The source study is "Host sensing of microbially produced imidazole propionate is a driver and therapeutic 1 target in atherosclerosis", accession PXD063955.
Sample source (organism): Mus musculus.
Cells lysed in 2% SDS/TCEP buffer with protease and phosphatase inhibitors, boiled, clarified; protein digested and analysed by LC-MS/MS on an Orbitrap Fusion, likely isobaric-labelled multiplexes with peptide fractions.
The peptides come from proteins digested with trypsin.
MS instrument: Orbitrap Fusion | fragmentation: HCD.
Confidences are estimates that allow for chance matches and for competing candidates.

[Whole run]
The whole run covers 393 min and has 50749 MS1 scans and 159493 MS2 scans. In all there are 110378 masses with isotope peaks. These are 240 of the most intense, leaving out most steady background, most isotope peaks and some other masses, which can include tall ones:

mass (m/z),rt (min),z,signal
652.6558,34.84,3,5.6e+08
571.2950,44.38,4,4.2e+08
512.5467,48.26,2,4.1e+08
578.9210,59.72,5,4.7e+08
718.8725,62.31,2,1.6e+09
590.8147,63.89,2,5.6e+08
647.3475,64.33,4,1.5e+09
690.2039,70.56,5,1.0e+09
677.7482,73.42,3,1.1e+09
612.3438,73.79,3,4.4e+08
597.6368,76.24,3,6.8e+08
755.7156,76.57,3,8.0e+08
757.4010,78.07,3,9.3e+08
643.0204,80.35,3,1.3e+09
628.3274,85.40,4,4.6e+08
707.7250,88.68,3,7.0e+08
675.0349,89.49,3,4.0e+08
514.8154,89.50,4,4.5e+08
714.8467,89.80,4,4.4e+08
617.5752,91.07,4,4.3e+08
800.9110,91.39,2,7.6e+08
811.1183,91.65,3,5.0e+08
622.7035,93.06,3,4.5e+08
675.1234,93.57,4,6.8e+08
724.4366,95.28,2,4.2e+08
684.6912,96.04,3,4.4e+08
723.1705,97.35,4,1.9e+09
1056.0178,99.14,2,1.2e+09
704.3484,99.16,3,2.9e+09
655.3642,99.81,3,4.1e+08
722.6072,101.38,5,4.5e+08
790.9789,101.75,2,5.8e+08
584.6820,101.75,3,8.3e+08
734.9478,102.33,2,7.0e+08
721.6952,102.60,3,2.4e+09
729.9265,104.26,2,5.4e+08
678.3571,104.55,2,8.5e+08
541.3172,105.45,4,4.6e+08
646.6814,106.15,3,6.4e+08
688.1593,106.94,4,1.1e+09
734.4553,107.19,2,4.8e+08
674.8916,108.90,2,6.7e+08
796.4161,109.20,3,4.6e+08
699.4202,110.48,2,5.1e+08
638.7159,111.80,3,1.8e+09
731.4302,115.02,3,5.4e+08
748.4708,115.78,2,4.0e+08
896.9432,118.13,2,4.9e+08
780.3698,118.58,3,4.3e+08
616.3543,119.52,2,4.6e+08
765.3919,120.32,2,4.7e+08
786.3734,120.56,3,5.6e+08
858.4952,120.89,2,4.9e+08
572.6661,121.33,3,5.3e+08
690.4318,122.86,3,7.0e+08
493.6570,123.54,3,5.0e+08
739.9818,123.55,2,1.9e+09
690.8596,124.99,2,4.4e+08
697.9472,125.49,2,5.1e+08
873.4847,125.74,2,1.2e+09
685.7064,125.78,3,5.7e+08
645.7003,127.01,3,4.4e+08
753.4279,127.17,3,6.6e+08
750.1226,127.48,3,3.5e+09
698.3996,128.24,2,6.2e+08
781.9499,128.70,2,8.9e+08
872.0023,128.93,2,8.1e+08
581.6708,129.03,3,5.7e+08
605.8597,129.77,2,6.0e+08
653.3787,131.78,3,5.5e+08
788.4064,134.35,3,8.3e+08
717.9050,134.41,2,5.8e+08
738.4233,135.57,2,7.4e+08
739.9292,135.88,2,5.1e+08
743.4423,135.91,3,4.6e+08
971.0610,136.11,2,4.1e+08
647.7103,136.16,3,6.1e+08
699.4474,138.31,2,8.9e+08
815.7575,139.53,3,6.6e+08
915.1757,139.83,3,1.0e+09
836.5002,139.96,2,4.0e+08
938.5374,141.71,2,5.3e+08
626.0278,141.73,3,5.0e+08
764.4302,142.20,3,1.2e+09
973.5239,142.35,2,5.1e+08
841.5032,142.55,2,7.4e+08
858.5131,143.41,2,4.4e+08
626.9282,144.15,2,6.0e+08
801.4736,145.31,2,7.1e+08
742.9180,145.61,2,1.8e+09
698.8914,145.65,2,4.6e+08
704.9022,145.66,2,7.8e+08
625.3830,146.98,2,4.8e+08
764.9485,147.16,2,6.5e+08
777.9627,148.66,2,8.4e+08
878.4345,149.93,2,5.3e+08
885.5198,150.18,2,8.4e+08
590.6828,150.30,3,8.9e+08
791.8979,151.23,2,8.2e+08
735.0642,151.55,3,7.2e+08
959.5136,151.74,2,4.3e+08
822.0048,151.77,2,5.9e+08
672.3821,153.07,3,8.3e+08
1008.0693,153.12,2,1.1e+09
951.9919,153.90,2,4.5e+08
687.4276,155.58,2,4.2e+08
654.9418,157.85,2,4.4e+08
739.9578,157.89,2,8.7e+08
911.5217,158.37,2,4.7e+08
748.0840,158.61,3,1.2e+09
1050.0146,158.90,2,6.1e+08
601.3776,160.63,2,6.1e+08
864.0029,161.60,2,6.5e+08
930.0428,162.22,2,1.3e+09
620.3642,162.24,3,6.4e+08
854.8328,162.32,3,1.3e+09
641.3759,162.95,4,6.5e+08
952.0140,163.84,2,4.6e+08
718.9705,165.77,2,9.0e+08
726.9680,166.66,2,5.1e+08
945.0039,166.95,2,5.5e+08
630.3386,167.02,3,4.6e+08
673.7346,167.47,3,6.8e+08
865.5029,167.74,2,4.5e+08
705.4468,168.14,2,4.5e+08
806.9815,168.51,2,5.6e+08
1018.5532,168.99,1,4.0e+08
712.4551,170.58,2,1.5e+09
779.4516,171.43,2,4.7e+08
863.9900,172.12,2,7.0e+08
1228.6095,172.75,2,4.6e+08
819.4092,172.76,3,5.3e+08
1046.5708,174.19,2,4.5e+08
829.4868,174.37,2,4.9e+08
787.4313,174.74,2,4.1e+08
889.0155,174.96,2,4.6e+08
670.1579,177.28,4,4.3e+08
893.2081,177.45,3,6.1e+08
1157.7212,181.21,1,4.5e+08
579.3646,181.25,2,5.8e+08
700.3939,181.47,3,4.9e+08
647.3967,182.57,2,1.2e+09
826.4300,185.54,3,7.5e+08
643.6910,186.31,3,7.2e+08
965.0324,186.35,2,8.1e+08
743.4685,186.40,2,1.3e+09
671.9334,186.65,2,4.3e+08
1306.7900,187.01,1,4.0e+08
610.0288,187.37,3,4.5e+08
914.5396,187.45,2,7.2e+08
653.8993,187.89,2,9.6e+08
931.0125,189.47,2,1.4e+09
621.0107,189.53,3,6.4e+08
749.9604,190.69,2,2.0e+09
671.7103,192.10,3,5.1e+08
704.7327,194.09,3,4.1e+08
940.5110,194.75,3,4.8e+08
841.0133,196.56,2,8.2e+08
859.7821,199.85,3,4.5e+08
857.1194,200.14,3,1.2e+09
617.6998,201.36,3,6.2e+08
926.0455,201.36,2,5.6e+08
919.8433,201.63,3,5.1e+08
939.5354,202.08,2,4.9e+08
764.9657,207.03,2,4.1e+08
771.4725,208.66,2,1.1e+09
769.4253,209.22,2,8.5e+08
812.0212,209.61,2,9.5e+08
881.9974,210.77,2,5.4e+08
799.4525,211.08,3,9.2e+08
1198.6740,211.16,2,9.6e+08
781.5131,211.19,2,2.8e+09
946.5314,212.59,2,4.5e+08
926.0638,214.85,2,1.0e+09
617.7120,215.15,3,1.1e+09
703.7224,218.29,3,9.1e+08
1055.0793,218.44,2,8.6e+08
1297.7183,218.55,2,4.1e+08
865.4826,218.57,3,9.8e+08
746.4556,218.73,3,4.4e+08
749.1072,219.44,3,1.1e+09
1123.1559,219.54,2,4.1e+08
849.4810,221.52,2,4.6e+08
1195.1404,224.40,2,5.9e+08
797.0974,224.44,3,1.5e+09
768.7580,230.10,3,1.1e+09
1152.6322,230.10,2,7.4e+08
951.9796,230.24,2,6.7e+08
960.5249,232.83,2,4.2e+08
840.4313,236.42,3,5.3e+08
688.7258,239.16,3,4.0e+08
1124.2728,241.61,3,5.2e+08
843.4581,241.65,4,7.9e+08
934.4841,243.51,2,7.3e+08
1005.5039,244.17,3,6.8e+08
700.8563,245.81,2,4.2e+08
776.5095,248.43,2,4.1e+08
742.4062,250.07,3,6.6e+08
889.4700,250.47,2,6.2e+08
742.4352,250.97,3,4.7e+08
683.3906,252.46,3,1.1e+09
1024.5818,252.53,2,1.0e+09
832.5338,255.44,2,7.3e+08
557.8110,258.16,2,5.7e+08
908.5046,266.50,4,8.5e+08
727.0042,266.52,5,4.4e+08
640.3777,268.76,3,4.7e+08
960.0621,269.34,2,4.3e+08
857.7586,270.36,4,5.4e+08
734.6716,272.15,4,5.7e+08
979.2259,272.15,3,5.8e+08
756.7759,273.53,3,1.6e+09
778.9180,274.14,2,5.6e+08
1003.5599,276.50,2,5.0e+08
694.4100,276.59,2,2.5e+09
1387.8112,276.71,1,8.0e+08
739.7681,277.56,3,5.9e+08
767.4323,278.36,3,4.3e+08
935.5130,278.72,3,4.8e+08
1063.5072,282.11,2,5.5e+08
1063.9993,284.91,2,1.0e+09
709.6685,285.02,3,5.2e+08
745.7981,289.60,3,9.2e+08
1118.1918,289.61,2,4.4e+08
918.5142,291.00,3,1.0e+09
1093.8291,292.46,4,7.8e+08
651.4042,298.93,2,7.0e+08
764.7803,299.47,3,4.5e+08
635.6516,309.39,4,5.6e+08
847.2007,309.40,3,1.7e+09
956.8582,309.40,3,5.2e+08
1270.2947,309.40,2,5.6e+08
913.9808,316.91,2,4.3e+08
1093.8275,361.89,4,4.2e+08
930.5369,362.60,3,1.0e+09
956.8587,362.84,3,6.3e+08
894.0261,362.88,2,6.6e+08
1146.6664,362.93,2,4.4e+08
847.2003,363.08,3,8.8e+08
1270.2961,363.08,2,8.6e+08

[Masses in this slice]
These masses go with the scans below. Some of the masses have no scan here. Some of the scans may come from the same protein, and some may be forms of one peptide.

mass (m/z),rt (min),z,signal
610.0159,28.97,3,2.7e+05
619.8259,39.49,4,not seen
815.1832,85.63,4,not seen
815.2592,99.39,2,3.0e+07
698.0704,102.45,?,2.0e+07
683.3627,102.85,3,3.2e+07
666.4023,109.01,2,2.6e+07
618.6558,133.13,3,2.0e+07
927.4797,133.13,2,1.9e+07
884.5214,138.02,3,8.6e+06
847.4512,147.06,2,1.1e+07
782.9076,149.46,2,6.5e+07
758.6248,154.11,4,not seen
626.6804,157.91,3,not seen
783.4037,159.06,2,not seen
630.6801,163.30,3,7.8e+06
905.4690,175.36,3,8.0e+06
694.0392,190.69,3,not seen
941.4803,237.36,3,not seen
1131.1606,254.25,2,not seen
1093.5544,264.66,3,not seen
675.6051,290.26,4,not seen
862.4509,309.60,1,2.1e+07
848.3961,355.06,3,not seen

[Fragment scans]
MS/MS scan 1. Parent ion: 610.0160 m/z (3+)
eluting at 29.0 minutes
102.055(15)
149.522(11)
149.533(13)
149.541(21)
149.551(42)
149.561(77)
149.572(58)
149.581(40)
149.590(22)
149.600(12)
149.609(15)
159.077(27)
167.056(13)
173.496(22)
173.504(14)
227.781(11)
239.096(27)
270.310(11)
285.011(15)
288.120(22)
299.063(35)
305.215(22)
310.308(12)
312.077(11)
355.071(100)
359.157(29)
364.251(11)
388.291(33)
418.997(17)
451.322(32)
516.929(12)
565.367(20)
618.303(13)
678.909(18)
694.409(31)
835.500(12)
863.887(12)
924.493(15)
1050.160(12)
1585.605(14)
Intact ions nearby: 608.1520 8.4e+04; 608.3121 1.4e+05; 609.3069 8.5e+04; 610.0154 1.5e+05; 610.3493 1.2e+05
Candidate peptides:
1. TGEALK(+304.21)TEENK(+304.21): confident
From: Apoptosis inhibitor 5 (Api5, O35841)
Matched peaks: 102.055 imm. E, 159.077 b2, 288.120 b3, 305.215 cleaved tag, 359.157 b4, 451.322 y1, 565.367 y2, 678.909 y6(2+), 694.409 y3, 835.500 y9(2+), 924.493 y5

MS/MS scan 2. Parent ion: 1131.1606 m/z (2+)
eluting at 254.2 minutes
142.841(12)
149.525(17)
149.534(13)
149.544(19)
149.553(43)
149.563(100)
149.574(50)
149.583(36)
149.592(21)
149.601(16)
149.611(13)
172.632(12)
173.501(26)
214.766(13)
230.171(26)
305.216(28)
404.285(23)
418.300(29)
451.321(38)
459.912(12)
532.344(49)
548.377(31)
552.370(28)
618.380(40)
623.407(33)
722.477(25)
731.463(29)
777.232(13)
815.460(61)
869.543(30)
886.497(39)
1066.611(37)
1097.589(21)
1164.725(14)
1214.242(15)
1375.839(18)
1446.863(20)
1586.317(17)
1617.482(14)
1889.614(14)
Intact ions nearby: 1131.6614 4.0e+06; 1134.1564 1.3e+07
Candidate peptides:
1. (+304.21)-LNPADAPNPVVFVATK(+304.21): confident
From: Metastasis-associated protein MTA2 (Mta2, Q9R190)
Matched peaks: 305.216 cleaved tag, 418.300 b1, 451.321 y1, 532.344 b2, 552.370 y2, 623.407 y3, 722.477 y4, 815.460 b5, 869.543 y5, 886.497 b6, 1097.589 b8, 1164.725 y8, 1375.839 y10, 1446.863 y11

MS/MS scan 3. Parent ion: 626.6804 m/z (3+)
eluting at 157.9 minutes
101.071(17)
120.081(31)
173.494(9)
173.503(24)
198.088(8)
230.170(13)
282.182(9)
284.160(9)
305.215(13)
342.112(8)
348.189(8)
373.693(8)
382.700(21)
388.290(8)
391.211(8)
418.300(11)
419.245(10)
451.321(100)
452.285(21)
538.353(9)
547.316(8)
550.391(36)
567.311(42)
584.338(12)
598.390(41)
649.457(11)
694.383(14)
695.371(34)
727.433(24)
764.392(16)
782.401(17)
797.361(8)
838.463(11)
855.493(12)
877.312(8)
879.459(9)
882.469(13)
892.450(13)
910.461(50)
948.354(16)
Candidate peptides:
1. (+304.21)-FDQSQIQEFK(+304.21): confident
From: Myosin regulatory light chain 12B (Myl12b, Q3THE2) (or a close relative)
Matched peaks: 101.071 imm. Q, 120.081 imm. F, 305.215 cleaved tag, 419.245 y4-H2O(2+), 451.321 y1, 452.285 b1, 567.311 b2, 598.390 y2, 695.371 b3, 727.433 y3, 764.392 b4-H2O, 782.401 b4, 838.463 y4-NH3, 855.493 y4, 882.469 a5, 892.450 b5-H2O, 910.461 b5

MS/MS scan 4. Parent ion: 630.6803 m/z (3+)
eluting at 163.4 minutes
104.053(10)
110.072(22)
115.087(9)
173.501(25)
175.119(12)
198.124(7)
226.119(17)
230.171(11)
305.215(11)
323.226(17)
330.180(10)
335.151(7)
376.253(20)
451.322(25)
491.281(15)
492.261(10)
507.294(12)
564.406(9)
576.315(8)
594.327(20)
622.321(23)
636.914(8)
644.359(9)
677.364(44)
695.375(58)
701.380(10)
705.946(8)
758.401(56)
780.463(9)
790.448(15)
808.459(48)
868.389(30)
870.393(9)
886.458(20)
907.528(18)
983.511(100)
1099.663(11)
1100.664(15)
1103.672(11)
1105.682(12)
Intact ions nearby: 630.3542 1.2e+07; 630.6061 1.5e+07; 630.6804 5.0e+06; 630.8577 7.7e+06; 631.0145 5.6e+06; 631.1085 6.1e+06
Candidate peptides:
1. (+304.21)-AMSTLVPQGGPVLC(+57.02)R: confident
From: Metastasis-associated protein MTA2 (Mta2, Q9R190)
Matched peaks: 104.053 imm. M, 175.119 y1, 198.124 int PQ-CO, 226.119 int PQ, 305.215 cleaved tag, 335.151 y2, 376.253 b1, 492.261 y9(2+), 507.294 b2, 576.315 b3-H2O, 594.327 b3, 644.359 y5, 677.364 b4-H2O, 695.375 b4, 701.380 y6, 758.401 y7, 780.463 a5, 790.448 b5-H2O, 808.459 b5, 886.458 y8, 907.528 b6, 983.511 y9

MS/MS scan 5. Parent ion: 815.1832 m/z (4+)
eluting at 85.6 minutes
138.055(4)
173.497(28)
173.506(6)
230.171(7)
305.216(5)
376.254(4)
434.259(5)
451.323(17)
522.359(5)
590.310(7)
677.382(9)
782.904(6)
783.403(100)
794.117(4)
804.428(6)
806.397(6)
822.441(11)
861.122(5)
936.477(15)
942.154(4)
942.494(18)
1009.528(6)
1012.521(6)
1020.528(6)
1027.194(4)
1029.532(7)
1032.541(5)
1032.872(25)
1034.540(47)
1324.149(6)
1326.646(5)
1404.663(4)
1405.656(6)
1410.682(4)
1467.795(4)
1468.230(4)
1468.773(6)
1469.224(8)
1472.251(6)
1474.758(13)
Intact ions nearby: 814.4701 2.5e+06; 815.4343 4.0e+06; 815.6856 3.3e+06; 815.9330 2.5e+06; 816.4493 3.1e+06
Candidate peptides:
1. (+304.21)-EAATPAWGLEQRPGAAERPEAGAADK(+304.21): tentative
From: Protein CUSTOS (Custos, Q3UY34), if the peptide is right
Matched peaks: 305.216 cleaved tag, 434.259 b1, 451.323 y1, 677.382 b4, 822.441 y14(2+), 861.122 y22(3+), 936.477 b25(3+), 1020.528 b17(2+)

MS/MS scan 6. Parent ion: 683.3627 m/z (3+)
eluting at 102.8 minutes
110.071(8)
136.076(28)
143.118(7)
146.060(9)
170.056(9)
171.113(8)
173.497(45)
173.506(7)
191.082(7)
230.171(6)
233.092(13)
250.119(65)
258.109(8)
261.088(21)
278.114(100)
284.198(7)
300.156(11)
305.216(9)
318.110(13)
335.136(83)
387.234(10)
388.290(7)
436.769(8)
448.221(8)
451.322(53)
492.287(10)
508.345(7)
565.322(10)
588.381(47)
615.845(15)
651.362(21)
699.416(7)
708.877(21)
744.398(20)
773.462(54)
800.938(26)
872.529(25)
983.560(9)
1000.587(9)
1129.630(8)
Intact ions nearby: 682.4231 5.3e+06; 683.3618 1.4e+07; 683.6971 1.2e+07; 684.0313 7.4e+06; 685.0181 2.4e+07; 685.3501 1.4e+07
Candidate peptides:
1. NYGILADATEQVGQHK(+304.21): confident
From: Apoptosis inhibitor 5 (Api5, O35841)
Matched peaks: 110.071 imm. H, 136.076 imm. Y, 143.118 int GI-CO, 171.113 int GI, 250.119 a2, 258.109 int EQ, 261.088 b2-NH3, 278.114 b2, 284.198 int GIL, 300.156 int LAD, 305.216 cleaved tag, 318.110 b3-NH3, 335.136 b3, 387.234 y4(2+), 436.769 y5(2+), 448.221 b4, 451.322 y1, 492.287 y6-NH3(2+), 565.322 y7(2+), 588.381 y2, 615.845 y8(2+), 651.362 y9(2+), 699.416 y3-NH3, 708.877 y10(2+), 744.398 y11(2+), 773.462 y4, 800.938 y12(2+), 872.529 y5, 983.560 y6-NH3, 1000.587 y6, 1129.630 y7

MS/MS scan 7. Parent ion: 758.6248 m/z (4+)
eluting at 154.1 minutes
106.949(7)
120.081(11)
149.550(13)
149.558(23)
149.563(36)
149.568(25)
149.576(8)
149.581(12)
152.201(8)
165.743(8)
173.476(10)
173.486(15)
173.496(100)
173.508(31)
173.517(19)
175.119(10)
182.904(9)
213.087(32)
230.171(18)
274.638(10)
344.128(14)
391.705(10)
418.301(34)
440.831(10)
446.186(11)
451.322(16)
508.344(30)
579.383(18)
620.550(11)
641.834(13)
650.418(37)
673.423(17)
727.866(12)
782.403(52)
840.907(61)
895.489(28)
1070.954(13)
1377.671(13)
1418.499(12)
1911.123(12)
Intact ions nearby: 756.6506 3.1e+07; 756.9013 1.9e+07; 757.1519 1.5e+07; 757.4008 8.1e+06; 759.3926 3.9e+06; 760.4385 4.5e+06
Candidate peptides:
1. (+304.21)-YQADIPDMLPEGDSDEREQSK(+304.21): fairly confident
From: a variant or close relative of Metastasis-associated protein MTA2 (Mta2, Q9R190)
Matched peaks: 344.128 int PDM, 451.322 y1, 641.834 y8(2+), 727.866 y10(2+), 782.403 b4, 840.907 y12(2+), 895.489 b5

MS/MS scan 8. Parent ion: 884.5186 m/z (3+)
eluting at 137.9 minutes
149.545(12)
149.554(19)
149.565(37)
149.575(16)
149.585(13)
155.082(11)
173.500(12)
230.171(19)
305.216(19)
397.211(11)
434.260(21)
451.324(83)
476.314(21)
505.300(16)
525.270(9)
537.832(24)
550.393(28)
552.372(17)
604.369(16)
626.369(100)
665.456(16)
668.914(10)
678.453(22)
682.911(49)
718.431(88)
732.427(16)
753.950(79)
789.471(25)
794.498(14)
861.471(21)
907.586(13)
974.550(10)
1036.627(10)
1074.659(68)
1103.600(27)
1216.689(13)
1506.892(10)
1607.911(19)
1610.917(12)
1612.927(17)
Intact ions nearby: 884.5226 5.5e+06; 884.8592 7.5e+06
Candidate peptides:
1. (+304.21)-K(+304.21)VDNADLAAAPGLEQVK(+304.21): fairly confident
From: Protein CUSTOS (Custos, Q3UY34)
Matched peaks: 155.082 int PG, 305.216 cleaved tag, 397.211 int PGLE, 451.324 y1, 476.314 b3(2+), 525.270 int PGLEQ, 537.832 y7(2+), 550.393 y2, 626.369 b6(2+), 678.453 y3, 682.911 b7(2+), 718.431 b8(2+), 753.950 b9(2+), 789.471 b10(2+), 1074.659 y7, 1506.892 b9

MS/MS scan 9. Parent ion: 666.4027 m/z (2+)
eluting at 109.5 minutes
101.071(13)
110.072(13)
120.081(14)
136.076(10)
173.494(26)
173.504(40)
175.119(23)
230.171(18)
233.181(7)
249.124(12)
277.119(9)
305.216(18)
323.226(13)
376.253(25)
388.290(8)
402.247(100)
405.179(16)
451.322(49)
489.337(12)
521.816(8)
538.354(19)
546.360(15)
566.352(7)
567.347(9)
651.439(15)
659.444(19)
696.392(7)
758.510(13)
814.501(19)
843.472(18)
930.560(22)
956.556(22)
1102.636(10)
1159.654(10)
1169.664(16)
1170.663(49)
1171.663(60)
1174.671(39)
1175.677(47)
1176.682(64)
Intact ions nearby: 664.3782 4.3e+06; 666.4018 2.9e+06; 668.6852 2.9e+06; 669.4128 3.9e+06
Candidate peptides:
1. (+304.21)-ALQVSGTPVR: tentative
From: Serine protease HTRA3 (Htra3, Q9D236), if the peptide is right
Matched peaks: 101.071 imm. Q, 175.119 y1, 305.216 cleaved tag, 376.253 b1, 489.337 b2, 843.472 y8, 956.556 y9

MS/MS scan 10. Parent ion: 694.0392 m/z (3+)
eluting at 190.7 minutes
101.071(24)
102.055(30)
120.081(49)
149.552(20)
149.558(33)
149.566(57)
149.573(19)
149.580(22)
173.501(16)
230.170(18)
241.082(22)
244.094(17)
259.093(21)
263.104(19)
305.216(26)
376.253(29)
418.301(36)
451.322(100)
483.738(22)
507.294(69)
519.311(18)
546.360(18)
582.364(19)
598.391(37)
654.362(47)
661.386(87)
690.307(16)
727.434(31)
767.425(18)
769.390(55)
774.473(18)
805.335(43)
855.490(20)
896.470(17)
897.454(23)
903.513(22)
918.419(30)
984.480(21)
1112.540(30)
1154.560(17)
Relative to scan 3, the neutral mass is about 202.08 Da heavier. Recurring here: scan 3's y1, y2, y3 and y4. Shifted by that mass: scan 3's b1 to 654.362 (b3 here), b2 to 769.390 (b4 here), b3 to 897.454 (b5 here), b4 to 984.480 (b6 here), b5 to 1112.540 (b7 here).
Candidate peptides:
1. (+304.21)-AMFDQSQIQEFK(+304.21): confident
From: Myosin regulatory light chain 12B (Myl12b, Q3THE2) (or a close relative)
Matched peaks: 101.071 imm. Q, 102.055 imm. E, 120.081 imm. F, 244.094 int DQ, 263.104 int FD, 305.216 cleaved tag, 376.253 b1, 451.322 y1, 507.294 b2, 598.391 y2, 654.362 b3, 727.434 y3, 769.390 b4, 855.490 y4, 897.454 b5, 984.480 b6, 1112.540 b7

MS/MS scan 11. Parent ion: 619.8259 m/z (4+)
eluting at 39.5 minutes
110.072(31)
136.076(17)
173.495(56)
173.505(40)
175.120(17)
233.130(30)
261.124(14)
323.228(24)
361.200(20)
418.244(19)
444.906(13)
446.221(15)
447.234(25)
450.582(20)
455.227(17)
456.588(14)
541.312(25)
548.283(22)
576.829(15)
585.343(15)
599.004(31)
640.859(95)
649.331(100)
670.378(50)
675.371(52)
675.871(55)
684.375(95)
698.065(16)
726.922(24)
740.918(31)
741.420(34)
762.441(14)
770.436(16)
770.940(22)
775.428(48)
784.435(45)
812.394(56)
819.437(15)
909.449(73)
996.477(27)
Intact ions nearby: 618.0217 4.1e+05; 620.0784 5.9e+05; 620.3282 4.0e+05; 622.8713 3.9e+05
Candidate peptides:
1. (+304.21)-GHLSRPEAQSLSPYTTSANR: confident
From: Metastasis-associated protein MTA2 (Mta2, Q9R190)
Matched peaks: 110.072 imm. H, 136.076 imm. Y, 175.120 y1, 233.130 int PY-CO, 261.124 int PY, 446.221 y8-H2O(2+), 447.234 y4, 455.227 y8(2+), 456.588 b10(3+), 541.312 b7(2+), 548.283 y5, 576.829 b8(2+), 640.859 b9(2+), 649.331 y6, 675.371 b10-H2O(2+), 675.871 b10-H2O(2+) M+1, 684.375 b10(2+), 740.918 b11(2+), 741.420 b11(2+) M+1, 775.428 b12-H2O(2+), 784.435 b12(2+), 812.394 y7, 909.449 y8, 996.477 y9

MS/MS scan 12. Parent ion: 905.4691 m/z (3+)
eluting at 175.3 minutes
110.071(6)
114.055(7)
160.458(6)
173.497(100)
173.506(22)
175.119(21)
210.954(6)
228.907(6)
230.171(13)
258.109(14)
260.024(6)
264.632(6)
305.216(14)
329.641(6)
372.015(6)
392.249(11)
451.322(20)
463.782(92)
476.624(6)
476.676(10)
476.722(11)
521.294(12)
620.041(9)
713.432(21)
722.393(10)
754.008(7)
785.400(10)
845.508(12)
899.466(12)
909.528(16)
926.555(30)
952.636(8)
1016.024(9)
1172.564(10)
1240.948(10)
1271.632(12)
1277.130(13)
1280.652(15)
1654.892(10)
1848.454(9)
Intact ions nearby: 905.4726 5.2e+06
Candidate peptides:
1. (+304.21)-SYETMAGAGVPFSAN(+0.98)GRPLASGIR: fairly confident
From: Metastasis-associated protein MTA2 (Mta2, Q9R190)
Matched peaks: 175.119 y1, 305.216 cleaved tag, 392.249 b1, 463.782 y9(2+), 521.294 y10(2+), 713.432 y7, 722.393 y14(2+), 785.400 b4, 899.466 prec-H2O(3+), 909.528 y9-NH3, 926.555 y9, 1016.024 y21(2+), 1172.564 b9, 1271.632 b10

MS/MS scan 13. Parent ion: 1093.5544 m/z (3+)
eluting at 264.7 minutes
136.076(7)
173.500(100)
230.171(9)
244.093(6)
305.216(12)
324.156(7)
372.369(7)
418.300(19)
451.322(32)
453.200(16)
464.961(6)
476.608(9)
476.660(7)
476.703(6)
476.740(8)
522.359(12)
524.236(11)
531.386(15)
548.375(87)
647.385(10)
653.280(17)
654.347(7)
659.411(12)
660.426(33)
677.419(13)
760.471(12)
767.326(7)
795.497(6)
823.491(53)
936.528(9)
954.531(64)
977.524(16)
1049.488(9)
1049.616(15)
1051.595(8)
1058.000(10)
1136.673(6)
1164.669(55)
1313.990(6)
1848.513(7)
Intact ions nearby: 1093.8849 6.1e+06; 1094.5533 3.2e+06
Candidate peptides:
1. (+304.21)-LLEYMPLPPEEAENGENAGNEEPK(+304.21): fairly confident
From: Apoptosis inhibitor 5 (Api5, O35841)
Matched peaks: 136.076 imm. Y, 244.093 int EN, 305.216 cleaved tag, 324.156 int PPE, 418.300 b1, 451.322 y1, 453.200 int PPEE, 524.236 int PPEEA, 531.386 b2, 548.375 y2, 653.280 int PPEEAE, 659.411 y3-H2O, 660.426 b3, 677.419 y3, 795.497 a4, 823.491 b4, 936.528 b5-H2O, 954.531 b5, 977.524 y6, 1049.488 y17-NH3(2+), 1051.595 b6, 1058.000 y17(2+), 1136.673 a7, 1164.669 b7

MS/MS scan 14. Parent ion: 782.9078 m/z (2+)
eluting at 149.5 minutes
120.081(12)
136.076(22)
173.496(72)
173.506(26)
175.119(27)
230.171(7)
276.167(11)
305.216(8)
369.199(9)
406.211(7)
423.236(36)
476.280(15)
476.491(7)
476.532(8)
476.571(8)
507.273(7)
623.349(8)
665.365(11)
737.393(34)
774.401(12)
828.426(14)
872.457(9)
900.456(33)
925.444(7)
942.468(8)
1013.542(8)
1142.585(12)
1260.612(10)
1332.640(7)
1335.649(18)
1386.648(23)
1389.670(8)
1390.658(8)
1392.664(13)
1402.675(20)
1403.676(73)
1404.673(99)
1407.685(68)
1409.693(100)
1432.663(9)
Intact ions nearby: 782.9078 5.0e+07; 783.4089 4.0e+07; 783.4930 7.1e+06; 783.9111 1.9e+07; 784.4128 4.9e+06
Candidate peptides:
1. (+304.21)-GNFNYIEFTR: confident
From: Myosin regulatory light chain 12B (Myl12b, Q3THE2)
Matched peaks: 120.081 imm. F, 136.076 imm. Y, 175.119 y1, 276.167 y2, 305.216 cleaved tag, 406.211 y3-NH3, 423.236 y3, 476.280 b2, 623.349 b3, 665.365 y5, 737.393 b4, 774.401 prec-NH3(2+), 828.426 y6, 872.457 a5, 900.456 b5, 925.444 y7-NH3, 942.468 y7, 1013.542 b6, 1142.585 b7

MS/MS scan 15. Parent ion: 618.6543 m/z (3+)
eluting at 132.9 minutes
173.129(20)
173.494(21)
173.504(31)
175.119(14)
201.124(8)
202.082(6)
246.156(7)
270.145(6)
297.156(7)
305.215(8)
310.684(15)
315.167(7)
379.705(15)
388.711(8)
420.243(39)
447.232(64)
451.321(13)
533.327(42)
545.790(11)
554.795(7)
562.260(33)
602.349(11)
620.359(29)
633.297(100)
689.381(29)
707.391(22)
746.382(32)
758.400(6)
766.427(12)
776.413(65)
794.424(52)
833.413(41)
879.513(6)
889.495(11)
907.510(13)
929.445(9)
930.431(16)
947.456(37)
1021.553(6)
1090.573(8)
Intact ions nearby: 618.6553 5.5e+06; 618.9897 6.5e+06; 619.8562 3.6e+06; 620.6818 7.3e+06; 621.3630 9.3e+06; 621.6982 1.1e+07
Candidate peptides:
1. (+304.21)-DISSSLNSLADSNAR: confident
From: Metastasis-associated protein MTA2 (Mta2, Q9R190)
Matched peaks: 173.129 int IS-CO, 175.119 y1, 201.124 int IS, 202.082 int NS, 246.156 y2, 297.156 int SLN-H2O, 305.215 cleaved tag, 315.167 int SLN, 420.243 b1, 447.232 y4, 533.327 b2, 562.260 y5, 602.349 b3-H2O, 620.359 b3, 633.297 y6, 689.381 b4-H2O, 707.391 b4, 746.382 y7, 766.427 a5, 776.413 b5-H2O, 794.424 b5, 833.413 y8, 879.513 a6, 889.495 b6-H2O, 907.510 b6, 929.445 y9-H2O, 930.431 y9-NH3, 947.456 y9, 1021.553 b7, 1090.573 b8-H2O

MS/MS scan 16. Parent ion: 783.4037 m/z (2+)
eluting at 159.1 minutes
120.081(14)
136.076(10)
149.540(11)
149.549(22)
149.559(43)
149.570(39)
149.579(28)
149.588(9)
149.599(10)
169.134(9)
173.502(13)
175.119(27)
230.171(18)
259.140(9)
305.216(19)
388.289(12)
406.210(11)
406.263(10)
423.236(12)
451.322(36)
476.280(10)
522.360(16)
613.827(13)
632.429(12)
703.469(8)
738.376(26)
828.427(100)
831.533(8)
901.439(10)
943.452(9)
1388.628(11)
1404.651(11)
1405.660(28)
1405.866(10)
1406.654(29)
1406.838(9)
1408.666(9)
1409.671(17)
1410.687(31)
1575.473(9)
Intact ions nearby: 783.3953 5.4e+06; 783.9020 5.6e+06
Against scan 14, the neutral mass is about 0.99 Da heavier. Shared peaks include that scan's b2, y1, y3 and y6. Moved by the same mass: scan 14's b4 to 738.376, b5 to 901.439, y7 to 943.452.
Candidate peptides:
1. (+304.21)-GNFN(+0.98)YIEFTR: confident
From: Myosin regulatory light chain 12B (Myl12b, Q3THE2)
Matched peaks: 120.081 imm. F, 136.076 imm. Y, 175.119 y1, 259.140 y2-NH3, 305.216 cleaved tag, 406.210 y3-NH3, 423.236 y3, 476.280 b2, 738.376 b4, 828.427 y6, 901.439 b5, 943.452 y7

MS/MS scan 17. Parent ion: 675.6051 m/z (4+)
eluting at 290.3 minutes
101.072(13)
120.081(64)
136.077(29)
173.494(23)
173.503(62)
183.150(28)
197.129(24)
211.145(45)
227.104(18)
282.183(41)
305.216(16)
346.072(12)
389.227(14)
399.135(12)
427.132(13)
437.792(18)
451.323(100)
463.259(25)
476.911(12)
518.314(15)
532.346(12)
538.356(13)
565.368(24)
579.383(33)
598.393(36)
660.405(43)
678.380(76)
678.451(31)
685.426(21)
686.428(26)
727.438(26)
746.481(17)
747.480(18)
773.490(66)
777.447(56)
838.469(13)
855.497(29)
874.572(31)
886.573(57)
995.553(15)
Relative to scan 10, this peptide measures about 619.30 Da heavier. Shared peaks include scan 10's y1, y2, y3 and y4. Shifted by that mass: scan 10's b1 to 995.553 (b7 here).
Candidate peptides:
1. (+304.21)-ATSNVFAMFDQSQIQEFK(+304.21): fairly confident
From: Myosin regulatory light chain 12B (Myl12b, Q3THE2) (or a close relative)
Matched peaks: 101.072 imm. Q, 120.081 imm. F, 305.216 cleaved tag, 451.323 y1, 598.393 y2, 678.380 b4, 727.438 y3, 777.447 b5, 838.469 y4-NH3, 855.497 y4, 995.553 b7

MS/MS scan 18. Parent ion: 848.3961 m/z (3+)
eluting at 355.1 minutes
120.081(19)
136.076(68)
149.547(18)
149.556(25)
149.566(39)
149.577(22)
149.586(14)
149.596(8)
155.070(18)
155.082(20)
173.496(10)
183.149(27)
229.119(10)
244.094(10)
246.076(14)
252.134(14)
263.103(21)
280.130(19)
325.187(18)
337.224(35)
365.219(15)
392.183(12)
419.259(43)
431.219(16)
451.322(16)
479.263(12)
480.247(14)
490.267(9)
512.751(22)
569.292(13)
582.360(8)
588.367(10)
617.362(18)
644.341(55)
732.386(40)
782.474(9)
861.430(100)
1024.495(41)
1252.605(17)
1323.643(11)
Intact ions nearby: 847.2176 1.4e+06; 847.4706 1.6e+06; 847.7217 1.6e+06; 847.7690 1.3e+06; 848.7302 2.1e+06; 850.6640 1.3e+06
Candidate peptides:
1. (+304.21)-NPTDEYLDAMMNEAPGPINF: confident
From: a variant or close relative of Myosin regulatory light chain 12B (Myl12b, Q3THE2)
Matched peaks: 120.081 imm. F, 136.076 imm. Y, 155.082 int PG, 229.119 int LD, 244.094 int NE, 252.134 int PGP, 263.103 y2-NH3, 280.130 y2, 325.187 int PIN, 365.219 int PGPI, 392.183 int YLD, 419.259 b1, 479.263 int PGPIN, 490.267 y4, 617.362 b3, 644.341 y6, 732.386 b4, 861.430 b5, 1024.495 b6, 1252.605 b8, 1323.643 b9

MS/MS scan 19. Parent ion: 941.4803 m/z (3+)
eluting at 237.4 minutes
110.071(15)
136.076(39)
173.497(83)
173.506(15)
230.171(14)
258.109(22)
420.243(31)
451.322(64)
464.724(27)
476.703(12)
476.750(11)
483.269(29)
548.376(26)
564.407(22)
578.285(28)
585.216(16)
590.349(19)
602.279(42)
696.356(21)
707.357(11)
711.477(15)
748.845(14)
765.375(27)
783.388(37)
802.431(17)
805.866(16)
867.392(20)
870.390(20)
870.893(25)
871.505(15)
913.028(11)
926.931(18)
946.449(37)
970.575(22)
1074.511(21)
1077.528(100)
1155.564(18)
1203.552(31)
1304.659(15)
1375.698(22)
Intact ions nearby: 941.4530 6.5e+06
Candidate peptides:
1. (+304.21)-N(+0.98)GLPDHTDPEDNEIVC(+57.02)FLK(+304.21): confident
From: GTPase-activating protein and VPS9 domain-containing protein 1 (Gapvd1, Q6PAR5)
Matched peaks: 110.071 imm. H, 420.243 b1, 451.322 y1, 564.407 y2, 578.285 b8(2+), 585.216 int PEDNE, 590.349 b3, 711.477 y3, 748.845 b11(2+), 802.431 b5, 805.866 b12(2+), 870.390 b13(2+), 870.893 b13(2+) M+1, 871.505 y4, 926.931 b14(2+), 970.575 y5, 1155.564 b8

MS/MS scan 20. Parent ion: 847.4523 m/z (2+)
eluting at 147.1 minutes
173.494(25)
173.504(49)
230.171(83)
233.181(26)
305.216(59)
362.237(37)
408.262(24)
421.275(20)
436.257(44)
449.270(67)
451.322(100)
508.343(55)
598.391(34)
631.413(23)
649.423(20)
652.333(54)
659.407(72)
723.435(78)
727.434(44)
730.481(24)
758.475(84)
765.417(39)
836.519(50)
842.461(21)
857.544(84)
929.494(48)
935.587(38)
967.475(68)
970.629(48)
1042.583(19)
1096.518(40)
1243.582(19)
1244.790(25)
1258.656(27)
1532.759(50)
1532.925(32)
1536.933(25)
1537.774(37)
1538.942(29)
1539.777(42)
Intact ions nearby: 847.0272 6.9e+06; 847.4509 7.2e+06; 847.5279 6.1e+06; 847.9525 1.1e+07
Candidate peptides:
1. (+304.21)-ALSEM(+15.99)DEFK(+304.21): confident
From: Dynein axonemal heavy chain 17 (Dnah17, Q69Z23)
Matched peaks: 305.216 cleaved tag, 451.322 y1, 598.391 y2, 727.434 y3, 842.461 y4, 967.475 b6, 1096.518 b7, 1243.582 b8

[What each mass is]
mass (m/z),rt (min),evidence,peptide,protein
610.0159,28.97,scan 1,TGEALK(+304.21)TEENK(+304.21),Api5
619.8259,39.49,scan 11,(+304.21)-GHLSRPEAQSLSPYTTSANR,Mta2
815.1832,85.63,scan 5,(+304.21)-EAATPAWGLEQRPGAAERPEAGAADK(+304.21) (uncertain),"Custos, if the peptide is right"
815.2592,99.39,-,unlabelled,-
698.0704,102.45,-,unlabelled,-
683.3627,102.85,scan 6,NYGILADATEQVGQHK(+304.21),Api5
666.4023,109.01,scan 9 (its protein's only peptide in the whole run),(+304.21)-ALQVSGTPVR (uncertain),"Htra3, if the peptide is right (rests on one peptide)"
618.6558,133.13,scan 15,(+304.21)-DISSSLNSLADSNAR,Mta2
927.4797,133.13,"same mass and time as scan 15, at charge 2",(+304.21)-DISSSLNSLADSNAR,Mta2
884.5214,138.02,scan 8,(+304.21)-K(+304.21)VDNADLAAAPGLEQVK(+304.21),Custos
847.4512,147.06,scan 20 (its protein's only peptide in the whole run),(+304.21)-ALSEM(+15.99)DEFK(+304.21),Dnah17 (rests on one peptide)
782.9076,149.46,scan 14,(+304.21)-GNFNYIEFTR,Myl12b
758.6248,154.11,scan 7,(+304.21)-YQADIPDMLPEGDSDEREQSK(+304.21),a variant or close relative of Mta2
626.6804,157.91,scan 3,(+304.21)-FDQSQIQEFK(+304.21),Myl12b (or a close relative)
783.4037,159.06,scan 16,(+304.21)-GNFN(+0.98)YIEFTR,Myl12b
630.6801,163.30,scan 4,(+304.21)-AMSTLVPQGGPVLC(+57.02)R,Mta2
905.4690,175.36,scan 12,(+304.21)-SYETMAGAGVPFSAN(+0.98)GRPLASGIR,Mta2
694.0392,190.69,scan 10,(+304.21)-AMFDQSQIQEFK(+304.21),Myl12b (or a close relative)
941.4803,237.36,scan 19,(+304.21)-N(+0.98)GLPDHTDPEDNEIVC(+57.02)FLK(+304.21),Gapvd1
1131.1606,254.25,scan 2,(+304.21)-LNPADAPNPVVFVATK(+304.21),Mta2
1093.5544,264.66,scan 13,(+304.21)-LLEYMPLPPEEAENGENAGNEEPK(+304.21),Api5
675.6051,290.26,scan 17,(+304.21)-ATSNVFAMFDQSQIQEFK(+304.21),Myl12b (or a close relative)
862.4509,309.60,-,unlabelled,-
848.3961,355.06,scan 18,(+304.21)-NPTDEYLDAMMNEAPGPINF,a variant or close relative of Myl12b

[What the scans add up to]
- Scans 1, 6 and 13: 3 peptides of Apoptosis inhibitor 5 (Api5, O35841). These scans cover residues 10-25, 314-337 and 399-409 of its 504 residues.
- Scans 2, 4, 7, 11, 12 and 15: 6 peptides of Metastasis-associated protein MTA2 (Mta2, Q9R190) or of its close relatives.
- Scans 3, 10, 14, 16, 17 and 18: 5 peptides of Myosin regulatory light chain 12B (Myl12b, Q3THE2) or of its close relatives.